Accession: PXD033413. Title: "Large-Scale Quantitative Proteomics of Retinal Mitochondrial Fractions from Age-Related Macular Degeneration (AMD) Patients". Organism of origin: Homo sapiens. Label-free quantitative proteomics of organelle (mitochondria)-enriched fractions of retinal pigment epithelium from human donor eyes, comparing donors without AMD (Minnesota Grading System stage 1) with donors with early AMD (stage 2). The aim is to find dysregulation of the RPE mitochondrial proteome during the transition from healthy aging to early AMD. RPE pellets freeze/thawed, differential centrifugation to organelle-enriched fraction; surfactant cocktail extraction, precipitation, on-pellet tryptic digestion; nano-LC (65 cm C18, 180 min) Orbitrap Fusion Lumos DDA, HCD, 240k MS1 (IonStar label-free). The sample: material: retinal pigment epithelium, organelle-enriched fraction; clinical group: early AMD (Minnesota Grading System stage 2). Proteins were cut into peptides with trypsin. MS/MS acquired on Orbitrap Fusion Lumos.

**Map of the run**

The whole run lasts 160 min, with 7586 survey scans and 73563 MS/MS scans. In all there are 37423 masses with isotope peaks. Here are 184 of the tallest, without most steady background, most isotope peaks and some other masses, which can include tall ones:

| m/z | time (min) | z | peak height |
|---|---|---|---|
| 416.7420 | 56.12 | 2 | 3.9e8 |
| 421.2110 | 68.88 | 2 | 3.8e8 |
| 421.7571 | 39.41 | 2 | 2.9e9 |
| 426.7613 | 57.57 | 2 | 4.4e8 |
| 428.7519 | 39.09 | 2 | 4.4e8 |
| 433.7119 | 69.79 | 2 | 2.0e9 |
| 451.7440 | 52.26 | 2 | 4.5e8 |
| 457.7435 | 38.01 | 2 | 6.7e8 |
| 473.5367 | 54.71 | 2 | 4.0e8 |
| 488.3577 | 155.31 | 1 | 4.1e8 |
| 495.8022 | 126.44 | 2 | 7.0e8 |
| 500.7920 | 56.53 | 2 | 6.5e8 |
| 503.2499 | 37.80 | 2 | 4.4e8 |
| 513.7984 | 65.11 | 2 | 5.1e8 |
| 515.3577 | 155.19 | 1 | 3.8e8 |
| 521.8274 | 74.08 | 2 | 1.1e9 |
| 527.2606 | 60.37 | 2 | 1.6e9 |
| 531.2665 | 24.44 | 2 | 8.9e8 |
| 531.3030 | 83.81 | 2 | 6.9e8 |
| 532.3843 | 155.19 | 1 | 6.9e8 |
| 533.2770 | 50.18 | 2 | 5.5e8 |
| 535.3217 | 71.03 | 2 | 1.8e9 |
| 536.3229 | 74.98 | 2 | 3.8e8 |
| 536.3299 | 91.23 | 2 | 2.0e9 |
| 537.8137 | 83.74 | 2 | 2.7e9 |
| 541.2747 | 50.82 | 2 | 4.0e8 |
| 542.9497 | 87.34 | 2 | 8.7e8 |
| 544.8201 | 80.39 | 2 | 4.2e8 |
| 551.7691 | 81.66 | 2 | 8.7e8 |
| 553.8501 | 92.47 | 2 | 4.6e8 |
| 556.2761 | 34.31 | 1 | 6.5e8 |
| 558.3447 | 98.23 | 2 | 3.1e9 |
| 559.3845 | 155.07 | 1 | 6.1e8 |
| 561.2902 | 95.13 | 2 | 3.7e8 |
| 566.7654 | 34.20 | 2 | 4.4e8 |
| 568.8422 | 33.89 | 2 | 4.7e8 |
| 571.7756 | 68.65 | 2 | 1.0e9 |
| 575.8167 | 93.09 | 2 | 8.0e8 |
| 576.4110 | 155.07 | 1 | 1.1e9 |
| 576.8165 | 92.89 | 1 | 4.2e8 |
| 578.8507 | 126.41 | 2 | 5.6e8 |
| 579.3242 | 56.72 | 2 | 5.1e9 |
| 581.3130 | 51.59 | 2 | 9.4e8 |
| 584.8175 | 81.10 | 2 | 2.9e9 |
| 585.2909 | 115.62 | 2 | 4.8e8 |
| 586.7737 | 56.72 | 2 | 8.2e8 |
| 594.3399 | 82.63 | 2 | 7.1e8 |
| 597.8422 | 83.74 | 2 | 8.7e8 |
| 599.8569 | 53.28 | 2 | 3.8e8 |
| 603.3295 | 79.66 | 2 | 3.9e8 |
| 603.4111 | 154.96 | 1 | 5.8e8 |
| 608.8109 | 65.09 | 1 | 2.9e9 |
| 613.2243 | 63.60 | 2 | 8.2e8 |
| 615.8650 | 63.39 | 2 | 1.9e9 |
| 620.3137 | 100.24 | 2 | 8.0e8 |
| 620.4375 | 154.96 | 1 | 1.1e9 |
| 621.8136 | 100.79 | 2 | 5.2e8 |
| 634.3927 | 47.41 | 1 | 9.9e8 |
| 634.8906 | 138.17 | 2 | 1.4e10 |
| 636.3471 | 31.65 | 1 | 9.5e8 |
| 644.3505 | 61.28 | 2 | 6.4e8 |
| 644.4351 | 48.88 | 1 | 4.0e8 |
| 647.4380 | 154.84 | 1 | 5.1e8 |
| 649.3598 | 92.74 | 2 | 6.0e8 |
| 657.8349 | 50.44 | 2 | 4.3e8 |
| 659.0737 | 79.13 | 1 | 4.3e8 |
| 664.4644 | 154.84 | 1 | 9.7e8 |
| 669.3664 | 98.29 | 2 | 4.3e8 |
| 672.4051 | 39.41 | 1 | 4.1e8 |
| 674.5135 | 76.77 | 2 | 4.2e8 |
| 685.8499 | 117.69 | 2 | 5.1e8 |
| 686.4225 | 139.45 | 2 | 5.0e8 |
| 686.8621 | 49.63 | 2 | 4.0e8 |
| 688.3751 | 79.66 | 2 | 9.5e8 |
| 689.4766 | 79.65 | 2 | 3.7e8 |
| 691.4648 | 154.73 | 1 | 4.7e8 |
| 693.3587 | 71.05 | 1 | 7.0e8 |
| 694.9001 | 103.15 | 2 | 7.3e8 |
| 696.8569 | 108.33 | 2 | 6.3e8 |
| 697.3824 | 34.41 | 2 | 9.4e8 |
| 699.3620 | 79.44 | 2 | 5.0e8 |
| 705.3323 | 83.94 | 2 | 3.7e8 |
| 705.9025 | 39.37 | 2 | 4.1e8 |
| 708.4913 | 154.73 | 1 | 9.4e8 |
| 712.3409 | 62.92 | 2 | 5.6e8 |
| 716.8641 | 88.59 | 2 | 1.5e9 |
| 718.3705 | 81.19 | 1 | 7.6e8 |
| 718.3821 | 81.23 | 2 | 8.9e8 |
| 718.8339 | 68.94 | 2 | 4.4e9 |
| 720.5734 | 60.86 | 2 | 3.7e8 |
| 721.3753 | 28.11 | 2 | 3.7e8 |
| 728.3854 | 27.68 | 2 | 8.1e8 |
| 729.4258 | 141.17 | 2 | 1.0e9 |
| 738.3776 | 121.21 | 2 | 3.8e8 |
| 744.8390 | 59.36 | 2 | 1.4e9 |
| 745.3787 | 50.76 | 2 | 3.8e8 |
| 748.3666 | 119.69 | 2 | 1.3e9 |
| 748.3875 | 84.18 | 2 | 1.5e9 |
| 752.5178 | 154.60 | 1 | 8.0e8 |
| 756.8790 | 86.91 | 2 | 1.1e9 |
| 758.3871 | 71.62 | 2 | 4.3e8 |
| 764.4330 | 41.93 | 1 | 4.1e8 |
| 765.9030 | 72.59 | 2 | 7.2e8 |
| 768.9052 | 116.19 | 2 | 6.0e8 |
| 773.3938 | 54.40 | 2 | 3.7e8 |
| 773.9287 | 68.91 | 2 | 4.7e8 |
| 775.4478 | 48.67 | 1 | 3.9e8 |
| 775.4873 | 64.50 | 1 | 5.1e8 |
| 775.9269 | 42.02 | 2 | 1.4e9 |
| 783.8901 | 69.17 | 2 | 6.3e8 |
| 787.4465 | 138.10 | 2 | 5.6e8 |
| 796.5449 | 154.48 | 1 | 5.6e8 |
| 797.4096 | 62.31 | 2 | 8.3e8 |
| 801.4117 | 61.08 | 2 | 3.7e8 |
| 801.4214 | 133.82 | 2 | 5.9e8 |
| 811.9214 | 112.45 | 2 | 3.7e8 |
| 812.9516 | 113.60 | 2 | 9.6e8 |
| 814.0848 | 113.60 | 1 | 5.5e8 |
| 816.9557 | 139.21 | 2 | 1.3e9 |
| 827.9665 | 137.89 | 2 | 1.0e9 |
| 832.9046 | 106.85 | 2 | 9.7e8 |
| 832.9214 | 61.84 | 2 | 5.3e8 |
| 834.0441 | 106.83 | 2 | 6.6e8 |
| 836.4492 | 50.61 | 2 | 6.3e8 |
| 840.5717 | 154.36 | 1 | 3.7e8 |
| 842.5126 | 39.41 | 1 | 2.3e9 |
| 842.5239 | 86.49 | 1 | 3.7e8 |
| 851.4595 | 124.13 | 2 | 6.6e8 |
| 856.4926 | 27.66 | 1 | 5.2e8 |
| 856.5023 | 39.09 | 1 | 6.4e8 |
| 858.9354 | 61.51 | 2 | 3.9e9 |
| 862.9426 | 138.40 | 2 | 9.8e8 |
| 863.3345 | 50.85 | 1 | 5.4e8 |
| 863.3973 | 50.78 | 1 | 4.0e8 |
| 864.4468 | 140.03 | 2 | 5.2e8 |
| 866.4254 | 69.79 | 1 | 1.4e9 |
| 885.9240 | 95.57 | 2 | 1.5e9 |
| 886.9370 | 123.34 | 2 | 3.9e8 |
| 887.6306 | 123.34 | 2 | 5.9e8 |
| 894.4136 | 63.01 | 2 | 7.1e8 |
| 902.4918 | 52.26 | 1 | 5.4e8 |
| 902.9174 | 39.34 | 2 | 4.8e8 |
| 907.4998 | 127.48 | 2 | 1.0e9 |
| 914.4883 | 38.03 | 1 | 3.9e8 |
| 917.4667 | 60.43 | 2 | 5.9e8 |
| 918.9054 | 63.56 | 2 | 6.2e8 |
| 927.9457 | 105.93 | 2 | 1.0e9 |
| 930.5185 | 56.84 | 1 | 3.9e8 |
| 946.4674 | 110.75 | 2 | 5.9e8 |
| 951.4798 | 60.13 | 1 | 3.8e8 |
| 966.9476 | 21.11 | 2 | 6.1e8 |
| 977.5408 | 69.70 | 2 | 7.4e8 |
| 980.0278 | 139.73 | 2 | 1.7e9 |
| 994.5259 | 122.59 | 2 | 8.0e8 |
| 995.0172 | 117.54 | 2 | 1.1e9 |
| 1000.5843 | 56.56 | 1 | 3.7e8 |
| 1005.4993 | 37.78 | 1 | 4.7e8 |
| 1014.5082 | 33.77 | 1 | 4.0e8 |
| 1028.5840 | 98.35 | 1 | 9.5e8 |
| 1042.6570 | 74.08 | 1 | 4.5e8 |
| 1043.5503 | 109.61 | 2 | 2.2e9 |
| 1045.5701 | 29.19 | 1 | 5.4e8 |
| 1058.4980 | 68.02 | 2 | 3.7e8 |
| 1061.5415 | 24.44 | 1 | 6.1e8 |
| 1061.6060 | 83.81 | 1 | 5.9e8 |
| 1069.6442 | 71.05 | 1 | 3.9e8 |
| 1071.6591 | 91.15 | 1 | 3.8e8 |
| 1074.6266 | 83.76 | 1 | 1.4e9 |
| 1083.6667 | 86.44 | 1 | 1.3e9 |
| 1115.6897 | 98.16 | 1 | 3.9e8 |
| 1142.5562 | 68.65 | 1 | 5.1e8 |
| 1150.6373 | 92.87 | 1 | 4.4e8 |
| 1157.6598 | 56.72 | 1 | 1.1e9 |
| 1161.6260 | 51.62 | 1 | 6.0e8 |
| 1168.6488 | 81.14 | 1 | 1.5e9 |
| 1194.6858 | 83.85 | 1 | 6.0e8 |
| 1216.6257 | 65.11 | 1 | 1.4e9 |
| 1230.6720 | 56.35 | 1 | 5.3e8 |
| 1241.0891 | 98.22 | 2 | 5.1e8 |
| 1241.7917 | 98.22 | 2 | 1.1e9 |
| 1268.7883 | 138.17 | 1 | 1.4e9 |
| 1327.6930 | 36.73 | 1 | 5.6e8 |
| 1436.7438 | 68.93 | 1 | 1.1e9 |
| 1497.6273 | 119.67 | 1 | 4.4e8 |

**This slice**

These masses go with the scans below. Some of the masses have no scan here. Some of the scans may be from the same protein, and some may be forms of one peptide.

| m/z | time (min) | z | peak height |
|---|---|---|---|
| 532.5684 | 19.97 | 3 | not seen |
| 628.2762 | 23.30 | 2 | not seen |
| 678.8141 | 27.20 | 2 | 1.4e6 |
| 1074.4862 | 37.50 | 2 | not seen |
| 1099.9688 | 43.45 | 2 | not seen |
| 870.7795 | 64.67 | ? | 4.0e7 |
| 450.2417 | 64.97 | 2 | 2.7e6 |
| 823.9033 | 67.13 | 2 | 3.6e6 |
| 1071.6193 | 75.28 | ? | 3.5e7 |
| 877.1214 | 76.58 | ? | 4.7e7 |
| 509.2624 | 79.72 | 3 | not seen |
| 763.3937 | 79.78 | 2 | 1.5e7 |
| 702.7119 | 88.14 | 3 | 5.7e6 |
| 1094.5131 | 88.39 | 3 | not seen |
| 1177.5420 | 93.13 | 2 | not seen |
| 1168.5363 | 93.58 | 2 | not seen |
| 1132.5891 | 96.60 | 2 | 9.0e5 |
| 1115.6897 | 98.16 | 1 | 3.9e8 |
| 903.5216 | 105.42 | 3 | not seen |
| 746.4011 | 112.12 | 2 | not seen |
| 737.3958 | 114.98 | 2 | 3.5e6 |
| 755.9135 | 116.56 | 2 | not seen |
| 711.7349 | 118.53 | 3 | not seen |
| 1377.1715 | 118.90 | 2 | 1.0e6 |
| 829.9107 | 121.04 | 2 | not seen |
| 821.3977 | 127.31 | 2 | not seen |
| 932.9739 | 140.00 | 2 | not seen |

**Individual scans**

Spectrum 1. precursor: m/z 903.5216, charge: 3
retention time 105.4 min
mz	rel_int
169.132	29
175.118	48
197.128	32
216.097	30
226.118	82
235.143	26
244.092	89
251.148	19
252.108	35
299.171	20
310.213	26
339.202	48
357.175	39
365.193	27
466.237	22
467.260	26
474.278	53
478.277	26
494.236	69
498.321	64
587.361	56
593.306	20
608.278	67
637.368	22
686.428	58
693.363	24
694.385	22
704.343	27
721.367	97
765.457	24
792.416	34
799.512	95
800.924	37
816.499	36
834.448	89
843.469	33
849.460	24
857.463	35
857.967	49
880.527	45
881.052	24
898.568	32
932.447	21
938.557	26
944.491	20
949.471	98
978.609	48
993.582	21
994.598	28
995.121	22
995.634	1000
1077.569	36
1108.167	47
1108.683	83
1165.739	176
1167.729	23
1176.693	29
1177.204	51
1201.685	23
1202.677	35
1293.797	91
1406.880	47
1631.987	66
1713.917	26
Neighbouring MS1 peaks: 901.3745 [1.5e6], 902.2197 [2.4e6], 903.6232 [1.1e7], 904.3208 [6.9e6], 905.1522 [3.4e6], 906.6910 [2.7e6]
Fragment assignments: 175.118 -> y1 +R | 474.278 -> y4 +GNK | 587.361 -> y5 +L | 686.428 -> y6 +V | 799.512 -> y7 +L | 995.634 -> y9 +PV | 498.321 -> y9²⁺ | 1165.739 -> y11 +GI | 1293.797 -> y12 +Q | 1406.880 -> y13 +L | 1631.987 -> y15 +PQ | 816.499 -> y15²⁺ | 994.598 -> y18²⁺ +LDK | 1108.167 -> y20²⁺ +NL | 1176.693 -> y21²⁺ +H | 244.092 -> b2 +NE | 357.175 -> b3 +L | 494.236 -> b4 +H | 608.278 -> b5 +N | 721.367 -> b6 +L | 834.448 -> b7 +L | 949.471 -> b8 +D | 1077.569 -> b9 +K | 800.924 -> b14²⁺ | 1713.917 -> b15 +I | 857.463 -> b15²⁺ | 978.609 -> y9-NH3 | 932.447 -> b8-NH3 | 466.237 -> b8-H2O²⁺ | 792.416 -> b14-NH3²⁺ | 216.097 -> a2 | 693.363 -> a6 | 169.132 -> int. PV-CO | 197.128 -> int. PV | 226.118 -> int. PQ | 251.148 -> int. LH | 252.108 -> int. HN | 299.171 -> int. LQG | 310.213 -> int. IPV | 339.202 -> int. PQL | 365.193 -> int. LHN | 467.260 -> int. PQLQ | 478.277 -> int. LHNL | 637.368 -> int. PQLQGI | 857.967 -> b15²⁺ iso1 | 1177.204 -> y21²⁺ iso1
Peptide candidates: {"NELHNLLDKPQLQGIPVLVLGNKR": "99%"}
Source protein: ADP-ribosylation factor-like protein 8B (ARL8B, Q9NVJ2) (or a close relative)

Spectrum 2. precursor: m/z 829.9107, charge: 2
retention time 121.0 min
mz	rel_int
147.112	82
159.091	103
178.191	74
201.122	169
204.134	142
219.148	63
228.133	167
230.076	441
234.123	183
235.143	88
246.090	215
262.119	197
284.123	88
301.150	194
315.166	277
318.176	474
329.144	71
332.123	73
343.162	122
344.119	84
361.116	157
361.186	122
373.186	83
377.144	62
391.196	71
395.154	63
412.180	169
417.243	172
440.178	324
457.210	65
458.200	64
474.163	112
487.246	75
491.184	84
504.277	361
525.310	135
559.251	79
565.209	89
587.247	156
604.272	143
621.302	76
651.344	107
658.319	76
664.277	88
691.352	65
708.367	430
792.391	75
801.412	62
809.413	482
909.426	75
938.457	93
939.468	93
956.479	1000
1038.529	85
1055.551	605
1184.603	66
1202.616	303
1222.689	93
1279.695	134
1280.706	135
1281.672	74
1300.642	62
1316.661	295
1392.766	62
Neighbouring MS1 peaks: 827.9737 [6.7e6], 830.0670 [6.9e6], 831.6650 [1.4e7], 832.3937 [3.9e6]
Fragment assignments: 147.112 -> y1 +K | 204.134 -> y2 +G | 318.176 -> y3 +N | 417.243 -> y4 +V | 504.277 -> y5 +S | 651.344 -> y6 +F | 708.367 -> y7 +G | 809.413 -> y8 +T | 956.479 -> y9 +F | 1055.551 -> y10 +V | 1202.616 -> y11 +F | 1316.661 -> y12 +N | 230.076 -> b3 +GGD | 343.162 -> b4 +I | 604.272 -> b6 +NF | 301.150 -> y3-NH3 | 487.246 -> y5-NH3 | 792.391 -> y8-NH3 | 1038.529 -> y10-NH3 | 1184.603 -> y11-H2O | 440.178 -> b5-NH3 | 587.247 -> b6-NH3 | 315.166 -> a4 | 228.133 -> int. IN | 234.123 -> int. NF-CO | 262.119 -> int. NF | 361.186 -> int. NFV | 391.196 -> int. GFSV
Peptide candidates: {"GGDINFVFTGFSVNGK": "99%"}
Source protein: BOS complex subunit NOMO2 (NOMO2, Q5JPE7) (or a close relative)

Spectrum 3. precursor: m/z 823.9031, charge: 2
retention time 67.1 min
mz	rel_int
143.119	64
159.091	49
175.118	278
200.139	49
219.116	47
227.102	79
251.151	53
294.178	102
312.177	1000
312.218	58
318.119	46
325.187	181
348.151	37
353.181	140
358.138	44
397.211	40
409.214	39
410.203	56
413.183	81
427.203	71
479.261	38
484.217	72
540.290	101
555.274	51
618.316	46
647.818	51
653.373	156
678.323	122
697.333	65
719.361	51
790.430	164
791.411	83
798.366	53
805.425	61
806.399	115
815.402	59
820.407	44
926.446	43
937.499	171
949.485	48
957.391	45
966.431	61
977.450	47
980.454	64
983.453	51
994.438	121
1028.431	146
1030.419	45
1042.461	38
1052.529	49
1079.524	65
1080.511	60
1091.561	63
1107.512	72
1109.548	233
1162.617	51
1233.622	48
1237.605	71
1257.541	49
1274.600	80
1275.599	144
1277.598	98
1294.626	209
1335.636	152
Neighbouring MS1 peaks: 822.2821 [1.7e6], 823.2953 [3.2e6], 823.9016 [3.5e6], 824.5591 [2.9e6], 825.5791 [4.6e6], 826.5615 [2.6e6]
Fragment assignments: 175.118 -> y1 +R | 312.177 -> y2 +H | 427.203 -> y3 +D | 540.290 -> y4 +L | 653.373 -> y5 +L | 790.430 -> y6 +H | 937.499 -> y7 +F | 1052.529 -> y8 +D | 1109.548 -> y9 +G | 555.274 -> y9²⁺ | 1237.605 -> y10 +Q | 1294.626 -> y11 +G | 647.818 -> y11²⁺ | 353.181 -> b4 | 410.203 -> b5 +G | 994.438 -> b10 | 1107.512 -> b11 +L | 1335.636 -> b13 +LD | 1277.598 -> y11-NH3 | 325.187 -> a4 | 1079.524 -> a11 | 251.151 -> int. HL | 358.138 -> int. GQGD | 479.261 -> int. HLLD
Peptide candidates: {"(-17.03)-QAAVGQGDFHLLDHR": "99%"}
Source protein: Protein SCO2 homolog, mitochondrial (SCO2, O43819)

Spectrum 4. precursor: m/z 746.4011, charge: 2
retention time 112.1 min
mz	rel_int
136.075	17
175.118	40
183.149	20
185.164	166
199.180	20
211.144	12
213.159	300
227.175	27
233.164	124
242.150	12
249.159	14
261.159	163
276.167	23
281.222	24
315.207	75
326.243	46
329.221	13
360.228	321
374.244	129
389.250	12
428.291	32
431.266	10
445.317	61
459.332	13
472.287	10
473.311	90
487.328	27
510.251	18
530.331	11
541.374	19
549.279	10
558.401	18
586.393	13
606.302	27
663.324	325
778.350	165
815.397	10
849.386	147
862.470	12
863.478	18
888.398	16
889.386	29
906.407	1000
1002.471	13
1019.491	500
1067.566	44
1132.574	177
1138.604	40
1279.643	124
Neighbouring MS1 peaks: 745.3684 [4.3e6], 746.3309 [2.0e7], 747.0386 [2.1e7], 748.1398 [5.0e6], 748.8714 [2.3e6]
Fragment assignments: 175.118 -> y1 +R | 276.167 -> y2 +T | 389.250 -> y3 +I | 549.279 -> y4 +C(+57.02) | 606.302 -> y5 +G | 663.324 -> y6 +G | 778.350 -> y7 +D | 849.386 -> y8 +A | 906.407 -> y9 +G | 1019.491 -> y10 +L | 510.251 -> y10²⁺ | 1132.574 -> y11 +L | 1279.643 -> y12 +F | 213.159 -> b2 +VL | 360.228 -> b3 +F | 473.311 -> b4 +L | 586.393 -> b5 +L | 888.398 -> y9-H2O | 889.386 -> y9-NH3 | 1002.471 -> y10-NH3 | 185.164 -> a2 | 445.317 -> a4 | 558.401 -> a5 | 199.180 -> int. LL-CO | 227.175 -> int. LL | 233.164 -> int. LF-CO | 242.150 -> int. LGA | 261.159 -> int. LF | 374.244 -> int. LFL | 431.266 -> int. FLLG | 487.328 -> int. LFLL
Peptide candidates: {"VLFLLGADGGC(+57.02)ITR": "99%"}
Source protein: NADH-ubiquinone oxidoreductase 75 kDa subunit, mitochondrial (NDUFS1, P28331)

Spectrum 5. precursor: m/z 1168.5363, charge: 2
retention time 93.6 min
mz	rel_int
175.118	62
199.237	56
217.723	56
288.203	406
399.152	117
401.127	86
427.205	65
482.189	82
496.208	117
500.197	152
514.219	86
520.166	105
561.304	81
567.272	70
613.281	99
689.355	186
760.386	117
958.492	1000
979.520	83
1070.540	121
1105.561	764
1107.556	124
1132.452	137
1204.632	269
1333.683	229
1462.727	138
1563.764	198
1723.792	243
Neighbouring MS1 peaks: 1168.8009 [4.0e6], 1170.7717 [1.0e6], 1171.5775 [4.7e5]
Fragment assignments: 175.118 -> y1 +R | 288.203 -> y2 +L | 561.304 -> y5 +GTD | 689.355 -> y7 +GA | 760.386 -> y8 +A | 958.492 -> y10 +PT | 1105.561 -> y11 +F | 1204.632 -> y12 +V | 1333.683 -> y13 +E | 1462.727 -> y14 +E | 1563.764 -> y15 +T | 1723.792 -> y16 +C(+57.02) | 399.152 -> b4 | 500.197 -> b5 +T | 613.281 -> b6 +L | 1132.452 -> b10 | 482.189 -> b5-H2O | 401.127 -> int. DSD(-18.01)T | 520.166 -> int. C(+57.02)TEE
Peptide candidates: {"VDSD(-18.01)TLC(+57.02)TEEVFPTAGAGTDLR": "35%", "VD(-18.01)SDTLC(+57.02)TEEVFPTAGAGTDLR": "35%", "VDSDT(-18.01)LC(+57.02)TEEVFPTAGAGTDLR": "10%", "VDS(-18.01)DTLC(+57.02)TEEVFPTAGAGTDLR": "10%"}
Source protein: NADH-ubiquinone oxidoreductase 75 kDa subunit, mitochondrial (NDUFS1, P28331)

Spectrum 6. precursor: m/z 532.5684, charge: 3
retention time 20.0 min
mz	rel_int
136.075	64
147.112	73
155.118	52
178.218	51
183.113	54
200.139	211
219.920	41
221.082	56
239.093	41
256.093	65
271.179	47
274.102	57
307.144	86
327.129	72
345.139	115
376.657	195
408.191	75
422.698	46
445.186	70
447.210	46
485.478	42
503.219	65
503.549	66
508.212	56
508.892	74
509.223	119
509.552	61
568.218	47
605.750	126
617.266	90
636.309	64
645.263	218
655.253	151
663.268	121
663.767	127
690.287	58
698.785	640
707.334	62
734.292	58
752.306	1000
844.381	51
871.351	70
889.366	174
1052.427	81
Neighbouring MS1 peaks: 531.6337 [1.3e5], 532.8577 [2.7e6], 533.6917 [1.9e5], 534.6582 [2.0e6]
Fragment assignments: 147.112 -> y1 +K | 307.144 -> y2 +C(+57.02) | 408.191 -> y3 +T | 568.218 -> y4 +C(+57.02) | 655.253 -> y5 +S | 752.306 -> y6 +P | 376.657 -> y6²⁺ | 889.366 -> y7 +H | 445.186 -> y7²⁺ | 1052.427 -> y8 +Y | 605.750 -> y10²⁺ +SA | 663.268 -> y11²⁺ +D | 698.785 -> y12²⁺ +A | 508.892 -> y13³⁺ +K | 200.139 -> b2 +AK | 271.179 -> b3 +A | 707.334 -> b7 | 422.698 -> b8²⁺ +H | 734.292 -> y6-H2O | 871.351 -> y7-H2O | 183.113 -> b2-NH3 | 256.093 -> int. ADS-H2O | 274.102 -> int. ADS | 345.139 -> int. ADSA | 136.075 -> Imm-Y | 509.223 -> y13³⁺ iso1 | 663.767 -> y11²⁺ iso1
Peptide candidates: {"AKADSAYHPSC(+57.02)TC(+57.02)K": "99%"}
Source protein: Choline dehydrogenase, mitochondrial (CHDH, Q8NE62)

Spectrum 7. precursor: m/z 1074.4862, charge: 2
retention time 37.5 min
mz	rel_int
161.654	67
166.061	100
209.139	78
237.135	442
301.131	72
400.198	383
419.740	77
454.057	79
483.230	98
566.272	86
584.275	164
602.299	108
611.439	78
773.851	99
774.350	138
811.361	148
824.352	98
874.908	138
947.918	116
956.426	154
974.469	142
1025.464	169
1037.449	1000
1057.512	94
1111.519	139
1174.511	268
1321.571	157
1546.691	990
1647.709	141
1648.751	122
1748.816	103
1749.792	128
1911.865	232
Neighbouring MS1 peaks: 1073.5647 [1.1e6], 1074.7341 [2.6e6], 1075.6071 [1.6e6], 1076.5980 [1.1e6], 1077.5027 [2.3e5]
Fragment assignments: 811.361 -> y8 | 1037.449 -> y10 +PE | 1174.511 -> y11 +H | 1321.571 -> y12 +F | 1546.691 -> y14 +PQ | 773.851 -> y14²⁺ | 1647.709 -> y15 +T | 1748.816 -> y16 +T | 874.908 -> y16²⁺ | 1911.865 -> y17 +Y | 956.426 -> y17²⁺ | 237.135 -> b2 +VH | 400.198 -> b3 +Y | 602.299 -> b5 +TT | 974.469 -> b8 +PQF | 1111.519 -> b9 +H | 947.918 -> y17-NH3²⁺ | 483.230 -> b4-H2O | 584.275 -> b5-H2O | 209.139 -> a2 | 301.131 -> int. HY | 774.350 -> y14²⁺ iso1
Peptide candidates: {"VHYTTPQFHPEGAGAC(+57.02)YGR": "90%"}
Source protein: Arylsulfatase D (ARSD, P51689)

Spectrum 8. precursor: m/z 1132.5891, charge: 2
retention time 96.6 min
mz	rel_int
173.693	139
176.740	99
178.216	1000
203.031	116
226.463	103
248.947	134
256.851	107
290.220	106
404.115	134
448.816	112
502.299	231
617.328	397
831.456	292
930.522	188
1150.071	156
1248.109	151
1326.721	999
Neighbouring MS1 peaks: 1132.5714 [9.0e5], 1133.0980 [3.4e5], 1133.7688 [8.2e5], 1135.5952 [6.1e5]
Fragment assignments: 502.299 -> y4 | 617.328 -> y5 +N(+0.98) | 831.456 -> y7 +TL | 930.522 -> y8 +V | 1326.721 -> y12
Peptide candidates: {"VLNGPEGDGVPEAVVTLN(+0.98)NQIK": "55%"}
Source protein: BOS complex subunit NOMO2 (NOMO2, Q5JPE7) (or a close relative), if the peptide is right

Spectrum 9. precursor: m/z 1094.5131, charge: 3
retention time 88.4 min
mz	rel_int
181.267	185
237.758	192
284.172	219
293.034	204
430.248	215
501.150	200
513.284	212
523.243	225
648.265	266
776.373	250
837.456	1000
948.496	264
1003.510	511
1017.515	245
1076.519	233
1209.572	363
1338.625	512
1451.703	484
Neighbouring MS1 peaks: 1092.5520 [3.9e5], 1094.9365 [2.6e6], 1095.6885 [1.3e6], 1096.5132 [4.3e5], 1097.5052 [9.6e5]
Fragment assignments: 284.172 -> y2 +HK | 513.284 -> y5 +SAA | 837.456 -> y8 +PLN | 1209.572 -> y11 +DEQ | 1338.625 -> y12 +E | 1451.703 -> y13 +L | 948.496 -> y9-NH3
Peptide candidates: {"NDQNNC(+57.02)PVKPC(+57.02)YLNILEDEQPLNSAAHK": "60%"}
Source protein: Pericentriolar material 1 protein (PCM1, Q15154), if the peptide is right

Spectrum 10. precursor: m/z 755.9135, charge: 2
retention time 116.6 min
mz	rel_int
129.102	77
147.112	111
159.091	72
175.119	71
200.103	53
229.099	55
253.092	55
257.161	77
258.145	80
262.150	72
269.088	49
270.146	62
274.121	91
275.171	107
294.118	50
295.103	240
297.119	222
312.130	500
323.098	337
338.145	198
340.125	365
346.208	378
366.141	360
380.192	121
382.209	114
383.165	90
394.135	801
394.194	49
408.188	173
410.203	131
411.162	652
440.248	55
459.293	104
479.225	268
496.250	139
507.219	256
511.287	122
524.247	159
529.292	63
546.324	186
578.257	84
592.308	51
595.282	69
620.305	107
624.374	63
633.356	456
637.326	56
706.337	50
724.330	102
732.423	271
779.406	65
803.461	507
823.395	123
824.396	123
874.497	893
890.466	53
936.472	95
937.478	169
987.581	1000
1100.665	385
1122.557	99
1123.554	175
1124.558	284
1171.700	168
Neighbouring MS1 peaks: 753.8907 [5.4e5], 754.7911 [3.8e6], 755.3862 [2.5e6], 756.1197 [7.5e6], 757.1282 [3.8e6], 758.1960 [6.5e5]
Fragment assignments: 147.112 -> y1 +K | 275.171 -> y2 +Q | 346.208 -> y3 +A | 459.293 -> y4 +I | 546.324 -> y5 +S | 633.356 -> y6 +S | 732.423 -> y7 +V | 803.461 -> y8 +A | 874.497 -> y9 +A | 987.581 -> y10 +L | 1100.665 -> y11 +I | 1171.700 -> y12 +A | 269.088 -> b3 +ND(-18.01)G | 340.125 -> b4 +A | 411.162 -> b5 +A | 524.247 -> b6 +I | 637.326 -> b7 +L | 779.406 -> b9 +AA | 129.102 -> y1-H2O | 257.161 -> y2-H2O | 258.145 -> y2-NH3 | 529.292 -> y5-NH3 | 323.098 -> b4-NH3 | 394.135 -> b5-NH3 | 507.219 -> b6-NH3 | 620.305 -> b7-NH3 | 312.130 -> a4 | 383.165 -> a5 | 496.250 -> a6 | 200.103 -> int. AQ | 297.119 -> int. D(-18.01)GAA
Peptide candidates: {"ND(-18.01)GAAILAAVSSIAQK": "85%"}
Source protein: NADH-ubiquinone oxidoreductase 75 kDa subunit, mitochondrial (NDUFS1, P28331)

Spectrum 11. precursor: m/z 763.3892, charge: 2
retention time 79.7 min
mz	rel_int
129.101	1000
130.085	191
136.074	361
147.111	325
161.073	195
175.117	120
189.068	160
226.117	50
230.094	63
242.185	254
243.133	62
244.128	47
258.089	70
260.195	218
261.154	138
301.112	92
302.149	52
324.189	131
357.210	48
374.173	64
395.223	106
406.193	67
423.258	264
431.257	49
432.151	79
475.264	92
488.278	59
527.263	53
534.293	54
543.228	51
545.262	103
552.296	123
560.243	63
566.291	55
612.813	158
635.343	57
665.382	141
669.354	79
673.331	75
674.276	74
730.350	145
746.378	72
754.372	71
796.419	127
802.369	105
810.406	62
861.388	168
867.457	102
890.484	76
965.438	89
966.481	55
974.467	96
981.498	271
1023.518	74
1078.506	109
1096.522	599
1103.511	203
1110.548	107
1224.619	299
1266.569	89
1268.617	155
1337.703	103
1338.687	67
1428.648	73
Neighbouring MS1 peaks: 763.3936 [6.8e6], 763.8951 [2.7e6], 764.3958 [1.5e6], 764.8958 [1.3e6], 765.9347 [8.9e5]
Fragment assignments: 147.111 -> y1 +K | 260.195 -> y2 +L | 423.258 -> y3 +Y | 552.296 -> y4 +E | 665.382 -> y5 +L | 796.419 -> y6 +M | 867.457 -> y7 +A | 981.498 -> y8 +N | 1096.522 -> y9 +D | 1224.619 -> y10 +K | 612.813 -> y10²⁺ | 1337.703 -> y11 +L | 669.354 -> y11²⁺ | 189.068 -> b2 +GM | 302.149 -> b3 +L | 730.350 -> b7 | 861.388 -> b8 +M | 974.467 -> b9 +L | 1103.511 -> b10 +E | 1266.569 -> b11 +Y | 129.101 -> y1-H2O | 130.085 -> y1-NH3 | 242.185 -> y2-H2O | 534.293 -> y4-H2O | 1078.506 -> y9-H2O | 527.263 -> b5-H2O | 161.073 -> a2 | 754.372 -> precursor-H2O²⁺ | 243.133 -> int. LE | 244.128 -> int. KD | 301.112 -> int. DNA | 357.210 -> int. LKD | 374.173 -> int. MLE | 406.193 -> int. LEY | 432.151 -> int. DNAM | 136.074 -> Imm-Y
Peptide candidates: {"GMLKDNAMLEYLK": "99%"}
Source protein: Ezrin (EZR, P15311)

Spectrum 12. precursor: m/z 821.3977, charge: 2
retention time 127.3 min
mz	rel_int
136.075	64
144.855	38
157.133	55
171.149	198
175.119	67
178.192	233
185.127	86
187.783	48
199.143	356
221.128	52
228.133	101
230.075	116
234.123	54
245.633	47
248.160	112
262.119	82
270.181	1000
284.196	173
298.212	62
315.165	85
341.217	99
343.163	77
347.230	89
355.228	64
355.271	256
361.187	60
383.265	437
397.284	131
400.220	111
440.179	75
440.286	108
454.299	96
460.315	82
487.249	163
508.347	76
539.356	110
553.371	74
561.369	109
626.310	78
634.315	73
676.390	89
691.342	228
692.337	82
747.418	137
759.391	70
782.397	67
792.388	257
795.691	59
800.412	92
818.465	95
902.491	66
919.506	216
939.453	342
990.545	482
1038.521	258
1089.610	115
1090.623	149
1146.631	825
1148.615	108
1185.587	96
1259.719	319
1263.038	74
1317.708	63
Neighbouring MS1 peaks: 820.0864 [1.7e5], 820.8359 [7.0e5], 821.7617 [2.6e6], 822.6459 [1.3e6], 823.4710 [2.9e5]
Compared with scan 2, the neutral mass is about 17.03 Da lighter. The peaks in common include scan 2's b3 and b4. Shifted by that mass: that scan's y4 to 400.220, y5 to 487.249, y6 to 634.315, y7 to 691.342, y8 to 792.388.
Fragment assignments: 400.220 -> y4 | 487.249 -> y5 +S | 634.315 -> y6 +F | 691.342 -> y7 +G | 792.388 -> y8 +T | 939.453 -> y9 +F | 1038.521 -> y10 +V | 1185.587 -> y11 +F | 230.075 -> b3 +GGD | 343.163 -> b4 +I | 440.179 -> b5-NH3 | 315.165 -> a4
Peptide candidates: {"GGDINFVFTGFSVN(-17.03)GK": "70%"}
Source protein: BOS complex subunit NOMO2 (NOMO2, Q5JPE7) (or a close relative), if the peptide is right

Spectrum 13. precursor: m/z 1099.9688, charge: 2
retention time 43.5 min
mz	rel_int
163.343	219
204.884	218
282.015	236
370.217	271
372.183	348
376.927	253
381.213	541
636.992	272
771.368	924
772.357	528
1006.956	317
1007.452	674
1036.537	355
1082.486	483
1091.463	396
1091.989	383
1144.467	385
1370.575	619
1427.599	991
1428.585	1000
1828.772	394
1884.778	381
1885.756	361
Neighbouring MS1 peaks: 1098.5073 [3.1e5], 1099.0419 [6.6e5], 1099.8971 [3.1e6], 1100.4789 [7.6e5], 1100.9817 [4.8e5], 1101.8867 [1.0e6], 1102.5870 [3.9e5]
Fragment assignments: 381.213 -> y3 +SFK | 771.368 -> y7 | 1144.467 -> y10 +EED | 1370.575 -> y12 +PE | 1427.599 -> y13 +G | 1884.778 -> y18 | 1006.956 -> y19²⁺ +K | 372.183 -> b4 | 772.357 -> b8 | 1428.585 -> b14 | 1091.463 -> precursor-NH3²⁺ | 1007.452 -> y19²⁺ iso1
Peptide candidates: {"GEKGPSSEGPEEEDGEGFSFK": "90%"}
Source protein: Matrix-remodeling-associated protein 7 (MXRA7, P84157)

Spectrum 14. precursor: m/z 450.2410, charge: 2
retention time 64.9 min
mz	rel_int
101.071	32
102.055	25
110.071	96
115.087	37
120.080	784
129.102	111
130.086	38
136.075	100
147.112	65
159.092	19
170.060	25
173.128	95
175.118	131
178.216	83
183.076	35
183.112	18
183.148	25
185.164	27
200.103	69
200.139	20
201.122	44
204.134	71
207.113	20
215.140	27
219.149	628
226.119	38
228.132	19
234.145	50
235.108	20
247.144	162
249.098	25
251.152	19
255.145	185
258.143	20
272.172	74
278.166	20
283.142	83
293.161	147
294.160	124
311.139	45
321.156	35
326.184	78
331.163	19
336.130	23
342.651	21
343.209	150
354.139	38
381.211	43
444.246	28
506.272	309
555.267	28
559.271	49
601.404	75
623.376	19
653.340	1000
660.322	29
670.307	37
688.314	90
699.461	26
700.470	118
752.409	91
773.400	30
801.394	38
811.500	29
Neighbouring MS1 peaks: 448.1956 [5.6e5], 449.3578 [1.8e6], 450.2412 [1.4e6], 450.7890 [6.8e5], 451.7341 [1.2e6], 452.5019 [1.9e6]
Fragment assignments: 175.118 -> y1 +R | 272.172 -> y2 +P | 343.209 -> y3 +A | 506.272 -> y4 +Y | 653.340 -> y5 +F | 752.409 -> y6 +V | 247.144 -> b2 +FV | 255.145 -> y2-NH3 | 326.184 -> y3-NH3 | 219.149 -> a2 | 207.113 -> int. YA-CO | 235.108 -> int. YA | 283.142 -> int. FY-CO | 311.139 -> int. FY | 120.080 -> Imm-F | 136.075 -> Imm-Y
Peptide candidates: {"FVFYAPR": "99%"}
Source protein: Ezrin (EZR, P15311) (or a close relative)

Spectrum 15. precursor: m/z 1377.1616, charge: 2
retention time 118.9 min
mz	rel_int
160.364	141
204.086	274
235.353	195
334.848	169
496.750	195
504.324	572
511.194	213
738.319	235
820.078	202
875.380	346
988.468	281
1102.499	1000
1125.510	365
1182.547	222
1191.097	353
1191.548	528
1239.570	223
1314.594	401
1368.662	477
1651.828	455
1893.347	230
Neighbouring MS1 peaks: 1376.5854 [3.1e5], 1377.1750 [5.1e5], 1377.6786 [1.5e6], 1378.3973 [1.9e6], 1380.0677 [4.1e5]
Fragment assignments: 504.324 -> y4 | 1651.828 -> y14 | 511.194 -> b4 | 738.319 -> b6 +LN | 875.380 -> b7 +H | 988.468 -> b8 +L | 1102.499 -> b9 +N | 1314.594 -> b11 +PD | 1125.510 -> b19²⁺ | 1182.547 -> b10-NH3 | 1368.662 -> precursor-NH3²⁺
Peptide candidates: {"(-17.03)-QFDHLNHLNPDKFESTDLDMLIK": "90%"}
Source protein: Nucleobindin-2 (NUCB2, P80303)

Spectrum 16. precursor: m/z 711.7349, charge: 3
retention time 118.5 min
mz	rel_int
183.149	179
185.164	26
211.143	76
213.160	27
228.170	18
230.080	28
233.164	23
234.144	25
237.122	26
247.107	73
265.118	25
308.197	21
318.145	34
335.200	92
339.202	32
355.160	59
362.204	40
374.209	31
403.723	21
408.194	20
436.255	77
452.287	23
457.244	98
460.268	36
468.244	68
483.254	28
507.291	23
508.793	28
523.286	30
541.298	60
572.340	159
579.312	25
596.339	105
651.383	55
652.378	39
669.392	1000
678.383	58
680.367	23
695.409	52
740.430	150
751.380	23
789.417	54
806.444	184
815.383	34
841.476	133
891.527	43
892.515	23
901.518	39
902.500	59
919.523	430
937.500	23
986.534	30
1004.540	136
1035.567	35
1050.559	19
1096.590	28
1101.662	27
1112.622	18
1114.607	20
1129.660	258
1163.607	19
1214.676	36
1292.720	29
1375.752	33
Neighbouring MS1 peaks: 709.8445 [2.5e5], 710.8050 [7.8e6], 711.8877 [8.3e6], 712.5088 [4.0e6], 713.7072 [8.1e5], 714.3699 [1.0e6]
Fragment assignments: 234.144 -> y2 +SK | 362.204 -> y3 +Q | 572.340 -> y5 +PL | 669.392 -> y6 +P | 335.200 -> y6²⁺ | 740.430 -> y7 +A | 841.476 -> y8 +T | 1004.540 -> y9 +Y | 1214.676 -> y11 +PI | 452.287 -> b4 | 678.383 -> b6 +PE | 806.444 -> b7 +Q | 403.723 -> b7²⁺ | 919.523 -> b8 +L | 460.268 -> b8²⁺ | 508.793 -> b9²⁺ +P | 1129.660 -> b10 +I | 1292.720 -> b11 +Y | 651.383 -> y6-H2O | 986.534 -> y9-H2O | 789.417 -> b7-NH3 | 901.518 -> b8-H2O | 902.500 -> b8-NH3 | 1375.752 -> b12-H2O | 891.527 -> a8 | 1101.662 -> a10 | 183.149 -> int. LP-CO | 185.164 -> int. LV-CO | 211.143 -> int. LP | 213.160 -> int. LV | 228.170 -> int. VK | 237.122 -> int. YT-CO | 247.107 -> int. YT-H2O | 265.118 -> int. YT | 308.197 -> int. PPL | 339.202 -> int. QLP | 355.160 -> int. PEQ | 374.209 -> int. PIY | 436.255 -> int. PPLQ | 468.244 -> int. PEQL | 483.254 -> int. KPEQ | 523.286 -> int. PPLQS
Peptide candidates: {"(-17.03)-QLVKPEQLPIYTAPPLQSK": "99%"}
Source protein: MICOS complex subunit MIC27 (APOOL, Q6UXV4)

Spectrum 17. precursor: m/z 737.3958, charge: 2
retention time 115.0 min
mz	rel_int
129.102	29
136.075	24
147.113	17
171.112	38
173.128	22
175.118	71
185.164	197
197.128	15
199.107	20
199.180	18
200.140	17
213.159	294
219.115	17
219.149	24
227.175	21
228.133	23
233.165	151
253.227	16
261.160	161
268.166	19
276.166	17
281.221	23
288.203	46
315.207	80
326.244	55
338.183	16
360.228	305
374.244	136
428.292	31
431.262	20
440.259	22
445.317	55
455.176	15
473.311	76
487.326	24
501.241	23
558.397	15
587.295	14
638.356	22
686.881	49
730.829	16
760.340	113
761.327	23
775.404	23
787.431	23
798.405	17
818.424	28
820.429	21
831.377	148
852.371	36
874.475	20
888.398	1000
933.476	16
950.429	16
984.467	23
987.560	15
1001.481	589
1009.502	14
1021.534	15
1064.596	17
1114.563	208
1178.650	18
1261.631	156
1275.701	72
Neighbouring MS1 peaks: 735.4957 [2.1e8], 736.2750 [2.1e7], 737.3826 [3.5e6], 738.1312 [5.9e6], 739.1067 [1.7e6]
Compared with scan 4, the neutral mass is about 18.01 Da lighter. The peaks in common include scan 4's b2, b3, b4, y1 and y2. Shifted by that mass, divided by the ion's charge: that scan's y7 to 760.340, y8 to 831.377, y9 to 888.398, y10 to 1001.481, y10²⁺ to 501.241.
Fragment assignments: 175.118 -> y1 +R | 276.166 -> y2 +T | 760.340 -> y7 | 831.377 -> y8 +A | 888.398 -> y9 +G | 1001.481 -> y10 +L | 501.241 -> y10²⁺ | 1114.563 -> y11 +L | 1261.631 -> y12 +F | 213.159 -> b2 +VL | 360.228 -> b3 +F | 473.311 -> b4 +L | 185.164 -> a2 | 445.317 -> a4 | 171.112 -> int. LG | 199.180 -> int. LL-CO | 227.175 -> int. LL | 233.165 -> int. LF-CO | 261.160 -> int. LF | 374.244 -> int. LFL | 431.262 -> int. FLLG | 487.326 -> int. LFLL
Peptide candidates: {"VLFLLGAD(-18.01)GGC(+57.02)ITR": "80%"}
Source protein: NADH-ubiquinone oxidoreductase 75 kDa subunit, mitochondrial (NDUFS1, P28331), if the peptide is right

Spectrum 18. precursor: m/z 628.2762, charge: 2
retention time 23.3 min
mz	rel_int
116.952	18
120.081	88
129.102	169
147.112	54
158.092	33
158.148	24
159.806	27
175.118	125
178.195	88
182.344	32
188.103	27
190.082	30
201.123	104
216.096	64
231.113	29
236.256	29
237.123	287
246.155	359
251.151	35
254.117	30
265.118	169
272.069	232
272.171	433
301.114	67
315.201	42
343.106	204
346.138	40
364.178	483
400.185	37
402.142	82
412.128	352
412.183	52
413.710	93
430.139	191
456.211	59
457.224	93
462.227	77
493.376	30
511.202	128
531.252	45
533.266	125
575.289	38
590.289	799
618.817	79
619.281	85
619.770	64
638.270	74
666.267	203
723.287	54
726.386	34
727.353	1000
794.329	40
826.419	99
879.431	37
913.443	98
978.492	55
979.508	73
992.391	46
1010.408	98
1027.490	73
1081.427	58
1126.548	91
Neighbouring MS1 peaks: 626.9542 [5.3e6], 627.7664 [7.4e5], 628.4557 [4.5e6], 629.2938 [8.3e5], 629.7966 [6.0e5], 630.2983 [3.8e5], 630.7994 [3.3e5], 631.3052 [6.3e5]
Fragment assignments: 175.118 -> y1 +R | 246.155 -> y2 +A | 462.227 -> y4 +SE | 533.266 -> y5 +A | 590.289 -> y6 +G | 727.353 -> y7 +H | 364.178 -> y7²⁺ | 826.419 -> y8 +V | 413.710 -> y8²⁺ | 913.443 -> y9 +S | 457.224 -> y9²⁺ | 272.069 -> b2 +C(+57.02)Q(-17.03) | 343.106 -> b3 +A | 430.139 -> b4 +S | 666.267 -> b6 +VH | 723.287 -> b7 +G | 794.329 -> b8 +A | 1010.408 -> b10 +SE | 1081.427 -> b11 +A | 158.092 -> y1-NH3 | 412.128 -> b4-H2O | 511.202 -> b5-H2O | 992.391 -> b10-H2O | 402.142 -> a4 | 638.270 -> a6 | 619.770 -> precursor-NH3²⁺ | 216.096 -> int. GAS
Peptide candidates: {"C(+57.02)Q(-17.03)ASVHGASEAR": "75%"}
Source protein: Protein O-linked-mannose beta-1,4-N-acetylglucosaminyltransferase 2 (POMGNT2, Q8NAT1), if the peptide is right

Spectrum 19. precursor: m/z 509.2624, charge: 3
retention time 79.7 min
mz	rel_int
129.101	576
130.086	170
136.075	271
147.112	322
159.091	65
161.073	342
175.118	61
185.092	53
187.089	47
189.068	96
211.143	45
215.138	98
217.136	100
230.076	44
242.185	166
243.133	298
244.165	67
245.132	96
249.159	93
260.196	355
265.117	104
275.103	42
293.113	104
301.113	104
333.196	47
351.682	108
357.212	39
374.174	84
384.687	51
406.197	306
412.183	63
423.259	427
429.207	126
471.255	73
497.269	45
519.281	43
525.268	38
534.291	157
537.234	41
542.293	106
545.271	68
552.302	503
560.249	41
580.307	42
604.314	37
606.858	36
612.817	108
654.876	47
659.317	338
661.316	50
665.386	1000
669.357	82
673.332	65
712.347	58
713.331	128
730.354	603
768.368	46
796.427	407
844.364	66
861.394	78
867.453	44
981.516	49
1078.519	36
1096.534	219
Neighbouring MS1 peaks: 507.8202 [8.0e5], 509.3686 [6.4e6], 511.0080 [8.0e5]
Same neutral mass as scan 11, at another charge and at about the same time. The peaks in common include scan 11's y2, y3, y4, y5, y6, y9, y10²⁺ and y11²⁺.
Fragment assignments: 147.112 -> y1 +K | 260.196 -> y2 +L | 423.259 -> y3 +Y | 552.302 -> y4 +E | 665.386 -> y5 +L | 333.196 -> y5²⁺ | 796.427 -> y6 +M | 1096.534 -> y9 +DNA | 612.817 -> y10²⁺ +K | 669.357 -> y11²⁺ +L | 189.068 -> b2 +GM | 545.271 -> b5 +LKD | 659.317 -> b6 +N | 730.354 -> b7 +A | 861.394 -> b8 +M | 129.101 -> y1-H2O | 130.086 -> y1-NH3 | 242.185 -> y2-H2O | 534.291 -> y4-H2O | 1078.519 -> y9-H2O | 712.347 -> b7-H2O | 713.331 -> b7-NH3 | 844.364 -> b8-NH3 | 161.073 -> a2 | 215.138 -> int. LE-CO | 217.136 -> int. ML-CO | 230.076 -> int. DN | 243.133 -> int. LE | 245.132 -> int. ML | 265.117 -> int. EY-CO | 275.103 -> int. EY-H2O | 293.113 -> int. EY | 301.113 -> int. DNA | 357.212 -> int. LKD | 374.174 -> int. MLE | 406.197 -> int. LEY | 429.207 -> int. KDNA | 471.255 -> int. LKDN | 519.281 -> int. LEYL | 537.234 -> int. MLEY | 136.075 -> Imm-Y
Peptide candidates: {"GMLKDNAMLEYLK": "99%"}
Source protein: Ezrin (EZR, P15311)

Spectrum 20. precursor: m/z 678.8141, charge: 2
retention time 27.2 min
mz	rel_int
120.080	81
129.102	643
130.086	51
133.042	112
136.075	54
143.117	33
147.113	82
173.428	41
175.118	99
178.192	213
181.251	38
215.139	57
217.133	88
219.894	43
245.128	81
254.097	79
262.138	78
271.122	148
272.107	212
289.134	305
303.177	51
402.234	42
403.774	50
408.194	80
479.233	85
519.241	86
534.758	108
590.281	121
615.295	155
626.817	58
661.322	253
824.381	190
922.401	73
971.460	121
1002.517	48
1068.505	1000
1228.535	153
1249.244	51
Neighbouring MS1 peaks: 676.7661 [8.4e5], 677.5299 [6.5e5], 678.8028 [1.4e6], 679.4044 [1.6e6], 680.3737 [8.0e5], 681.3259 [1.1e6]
Fragment assignments: 147.113 -> y1 +K | 262.138 -> y2 +D | 519.241 -> y4 +EQ | 590.281 -> y5 +A | 661.322 -> y6 +A | 824.381 -> y7 +Y | 971.460 -> y8 +F | 1068.505 -> y9 +P | 534.758 -> y9²⁺ | 1228.535 -> y10 +C(+57.02) | 289.134 -> b2 +KC(+57.02) | 129.102 -> y1-H2O | 130.086 -> y1-NH3 | 271.122 -> b2-H2O | 272.107 -> b2-NH3 | 217.133 -> int. PF-CO | 245.128 -> int. PF | 408.194 -> int. PFY | 479.233 -> int. PFYA | 120.080 -> Imm-F | 133.042 -> Imm-C(cam) | 136.075 -> Imm-Y
Peptide candidates: {"KC(+57.02)PFYAAEQDK": "99%"}
Source protein: Heme oxygenase 2 (HMOX2, P30519)

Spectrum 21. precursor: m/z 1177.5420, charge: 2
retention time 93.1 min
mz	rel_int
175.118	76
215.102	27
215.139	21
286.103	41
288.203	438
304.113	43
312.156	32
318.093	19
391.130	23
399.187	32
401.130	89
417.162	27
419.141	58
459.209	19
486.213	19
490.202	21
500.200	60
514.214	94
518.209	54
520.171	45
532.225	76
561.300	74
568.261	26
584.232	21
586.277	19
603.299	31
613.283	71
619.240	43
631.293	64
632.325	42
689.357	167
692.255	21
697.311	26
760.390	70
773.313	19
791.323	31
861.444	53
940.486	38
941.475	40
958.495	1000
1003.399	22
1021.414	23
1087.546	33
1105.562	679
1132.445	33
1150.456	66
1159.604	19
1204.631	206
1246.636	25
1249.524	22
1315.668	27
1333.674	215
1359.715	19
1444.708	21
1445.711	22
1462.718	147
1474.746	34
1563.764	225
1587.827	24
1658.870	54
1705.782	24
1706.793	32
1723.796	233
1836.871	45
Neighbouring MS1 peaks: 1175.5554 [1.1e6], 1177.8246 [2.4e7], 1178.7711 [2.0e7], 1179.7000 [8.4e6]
Fragment assignments: 175.118 -> y1 +R | 288.203 -> y2 +L | 561.300 -> y5 +GTD | 689.357 -> y7 +GA | 760.390 -> y8 +A | 861.444 -> y9 +T | 958.495 -> y10 +P | 1105.562 -> y11 +F | 1204.631 -> y12 +V | 1333.674 -> y13 +E | 1462.718 -> y14 +E | 1563.764 -> y15 +T | 1723.796 -> y16 +C(+57.02) | 1836.871 -> y17 +L | 215.102 -> b2 +VD | 417.162 -> b4 +SD | 518.209 -> b5 +T | 631.293 -> b6 +L | 791.323 -> b7 +C(+57.02) | 1021.414 -> b9 +TE | 1150.456 -> b10 +E | 1249.524 -> b11 +V | 940.486 -> y10-H2O | 941.475 -> y10-NH3 | 1087.546 -> y11-H2O | 1315.668 -> y13-H2O | 1444.708 -> y14-H2O | 1705.782 -> y16-H2O | 500.200 -> b5-H2O | 613.283 -> b6-H2O | 773.313 -> b7-H2O | 1003.399 -> b9-H2O | 1132.445 -> b10-H2O | 603.299 -> a6 | 215.139 -> int. TL | 286.103 -> int. SDT-H2O | 304.113 -> int. SDT | 318.093 -> int. DSD | 391.130 -> int. C(+57.02)TE | 419.141 -> int. DSDT | 459.209 -> int. TEEV | 520.171 -> int. C(+57.02)TEE | 1445.711 -> y14-H2O iso1 | 1706.793 -> y16-H2O iso1
Peptide candidates: {"VDSDTLC(+57.02)TEEVFPTAGAGTDLR": "99%"}
Source protein: NADH-ubiquinone oxidoreductase 75 kDa subunit, mitochondrial (NDUFS1, P28331)

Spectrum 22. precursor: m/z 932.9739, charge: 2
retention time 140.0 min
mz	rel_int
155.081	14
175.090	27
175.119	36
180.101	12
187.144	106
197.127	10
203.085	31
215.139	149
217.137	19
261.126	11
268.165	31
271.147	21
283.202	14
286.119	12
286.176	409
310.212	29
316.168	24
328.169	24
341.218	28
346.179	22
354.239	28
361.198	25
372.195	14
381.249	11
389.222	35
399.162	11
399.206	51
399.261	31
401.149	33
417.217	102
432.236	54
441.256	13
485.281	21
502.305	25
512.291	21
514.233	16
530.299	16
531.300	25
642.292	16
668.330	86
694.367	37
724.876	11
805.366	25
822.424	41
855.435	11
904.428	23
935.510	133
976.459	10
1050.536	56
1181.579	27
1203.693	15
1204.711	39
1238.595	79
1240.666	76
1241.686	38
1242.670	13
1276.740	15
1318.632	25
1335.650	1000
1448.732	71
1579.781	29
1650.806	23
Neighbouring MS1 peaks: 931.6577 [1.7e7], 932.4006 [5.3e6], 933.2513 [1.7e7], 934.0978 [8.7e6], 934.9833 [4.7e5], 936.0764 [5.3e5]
Fragment assignments: 175.119 -> y1 +R | 361.198 -> y2 +W | 432.236 -> y3 +A | 531.300 -> y4 +V | 694.367 -> y5 +Y | 822.424 -> y6 +Q | 935.510 -> y7 +L | 1050.536 -> y8 +D | 1181.579 -> y9 +M | 1238.595 -> y10 +G | 1335.650 -> y11 +P | 668.330 -> y11²⁺ | 1448.732 -> y12 +L | 724.876 -> y12²⁺ | 1579.781 -> y13 +M | 1650.806 -> y14 +A | 215.139 -> b2 +TL | 286.176 -> b3 +A | 417.217 -> b4 +M | 530.299 -> b5 +L | 1318.632 -> y11-NH3 | 197.127 -> b2-H2O | 268.165 -> b3-H2O | 399.206 -> b4-H2O | 512.291 -> b5-H2O | 187.144 -> a2 | 389.222 -> a4 | 502.305 -> a5 | 155.081 -> int. PG | 175.090 -> int. AM-CO | 203.085 -> int. AM | 316.168 -> int. LAM | 401.149 -> int. PGMD | 514.233 -> int. PGMDL | 642.292 -> int. PGMDLQ
Peptide candidates: {"TLAMLPGMDLQYVAWR": "99%"}
Source protein: Protein O-linked-mannose beta-1,4-N-acetylglucosaminyltransferase 2 (POMGNT2, Q8NAT1)

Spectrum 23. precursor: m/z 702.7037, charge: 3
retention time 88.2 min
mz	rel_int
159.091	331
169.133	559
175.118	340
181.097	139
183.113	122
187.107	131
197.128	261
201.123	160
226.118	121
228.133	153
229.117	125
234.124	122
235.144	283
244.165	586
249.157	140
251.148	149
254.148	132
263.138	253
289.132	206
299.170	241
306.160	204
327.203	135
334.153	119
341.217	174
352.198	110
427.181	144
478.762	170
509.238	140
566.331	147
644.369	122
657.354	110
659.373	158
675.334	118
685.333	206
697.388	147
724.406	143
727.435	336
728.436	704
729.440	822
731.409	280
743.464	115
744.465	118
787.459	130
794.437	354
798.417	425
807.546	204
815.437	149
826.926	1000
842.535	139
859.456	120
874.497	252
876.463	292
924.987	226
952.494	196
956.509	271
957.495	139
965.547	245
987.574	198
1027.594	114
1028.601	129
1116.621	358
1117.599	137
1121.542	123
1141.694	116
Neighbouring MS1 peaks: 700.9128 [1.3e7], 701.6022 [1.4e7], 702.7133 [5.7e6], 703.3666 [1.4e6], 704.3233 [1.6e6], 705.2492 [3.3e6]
Fragment assignments: 175.118 -> y1 +R | 659.373 -> y5 | 787.459 -> y6 +K | 874.497 -> y7 +S | 987.574 -> y8 +L | 1116.621 -> y9 +E | 798.417 -> y14²⁺ | 826.926 -> y15²⁺ +G | 876.463 -> y16²⁺ +V | 924.987 -> y17²⁺ +P | 957.495 -> b19-H2O²⁺ | 254.148 -> int. PVG
Peptide candidates: {"SGLPVGPEN(-17.03)GVELSKEELIR": "70%"}
Source protein: Signal recognition particle receptor subunit alpha (SRPRA, P08240), if the peptide is right

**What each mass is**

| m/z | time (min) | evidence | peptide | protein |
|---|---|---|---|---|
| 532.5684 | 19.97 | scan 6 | AKADSAYHPSC(+57.02)TC(+57.02)K | CHDH |
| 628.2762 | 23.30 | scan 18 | C(+57.02)Q(-17.03)ASVHGASEAR (uncertain) | POMGNT2, if the peptide is right |
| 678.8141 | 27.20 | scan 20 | KC(+57.02)PFYAAEQDK | HMOX2 |
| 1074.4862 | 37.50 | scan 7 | VHYTTPQFHPEGAGAC(+57.02)YGR | ARSD |
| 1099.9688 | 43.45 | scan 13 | GEKGPSSEGPEEEDGEGFSFK | MXRA7 |
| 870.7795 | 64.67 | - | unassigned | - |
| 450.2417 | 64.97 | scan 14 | FVFYAPR | EZR (or a close relative) |
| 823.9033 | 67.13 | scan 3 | (-17.03)-QAAVGQGDFHLLDHR | SCO2 |
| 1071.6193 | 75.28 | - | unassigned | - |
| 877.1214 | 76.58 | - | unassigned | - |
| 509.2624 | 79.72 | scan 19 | GMLKDNAMLEYLK | EZR |
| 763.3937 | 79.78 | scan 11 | GMLKDNAMLEYLK | EZR |
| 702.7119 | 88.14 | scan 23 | SGLPVGPEN(-17.03)GVELSKEELIR (uncertain) | SRPRA, if the peptide is right |
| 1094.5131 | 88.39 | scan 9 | NDQNNC(+57.02)PVKPC(+57.02)YLNILEDEQPLNSAAHK (uncertain) | PCM1, if the peptide is right |
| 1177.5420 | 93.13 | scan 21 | VDSDTLC(+57.02)TEEVFPTAGAGTDLR | NDUFS1 |
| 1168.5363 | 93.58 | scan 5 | VDSD(-18.01)TLC(+57.02)TEEVFPTAGAGTDLR (site uncertain) | NDUFS1 |
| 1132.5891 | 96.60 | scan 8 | VLNGPEGDGVPEAVVTLN(+0.98)NQIK (uncertain) | NOMO2 (or a close relative), if the peptide is right |
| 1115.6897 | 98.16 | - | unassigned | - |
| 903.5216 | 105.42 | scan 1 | NELHNLLDKPQLQGIPVLVLGNKR | ARL8B (or a close relative) |
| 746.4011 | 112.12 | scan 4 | VLFLLGADGGC(+57.02)ITR | NDUFS1 |
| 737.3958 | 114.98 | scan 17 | VLFLLGAD(-18.01)GGC(+57.02)ITR (uncertain) | NDUFS1, if the peptide is right |
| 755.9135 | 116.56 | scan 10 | ND(-18.01)GAAILAAVSSIAQK | NDUFS1 |
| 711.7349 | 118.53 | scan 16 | (-17.03)-QLVKPEQLPIYTAPPLQSK | APOOL |
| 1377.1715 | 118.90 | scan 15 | (-17.03)-QFDHLNHLNPDKFESTDLDMLIK | NUCB2 |
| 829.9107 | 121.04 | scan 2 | GGDINFVFTGFSVNGK | NOMO2 (or a close relative) |
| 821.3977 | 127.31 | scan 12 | GGDINFVFTGFSVN(-17.03)GK (uncertain) | NOMO2 (or a close relative), if the peptide is right |
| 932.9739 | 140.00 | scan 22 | TLAMLPGMDLQYVAWR | POMGNT2 |

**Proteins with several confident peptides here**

- Scans 4, 5, 10 and 21: 3 peptides of NADH-ubiquinone oxidoreductase 75 kDa subunit, mitochondrial (NDUFS1, P28331). These scans cover residues 361-382, 484-499 and 544-557 of its 727 residues. Scan 17 may belong here too.
- Scans 11, 14 and 19: 2 peptides of Ezrin (EZR, P15311). These scans cover residues 181-193 and 267-273 of its 586 residues. 1 of the peptides could also come from a close relative.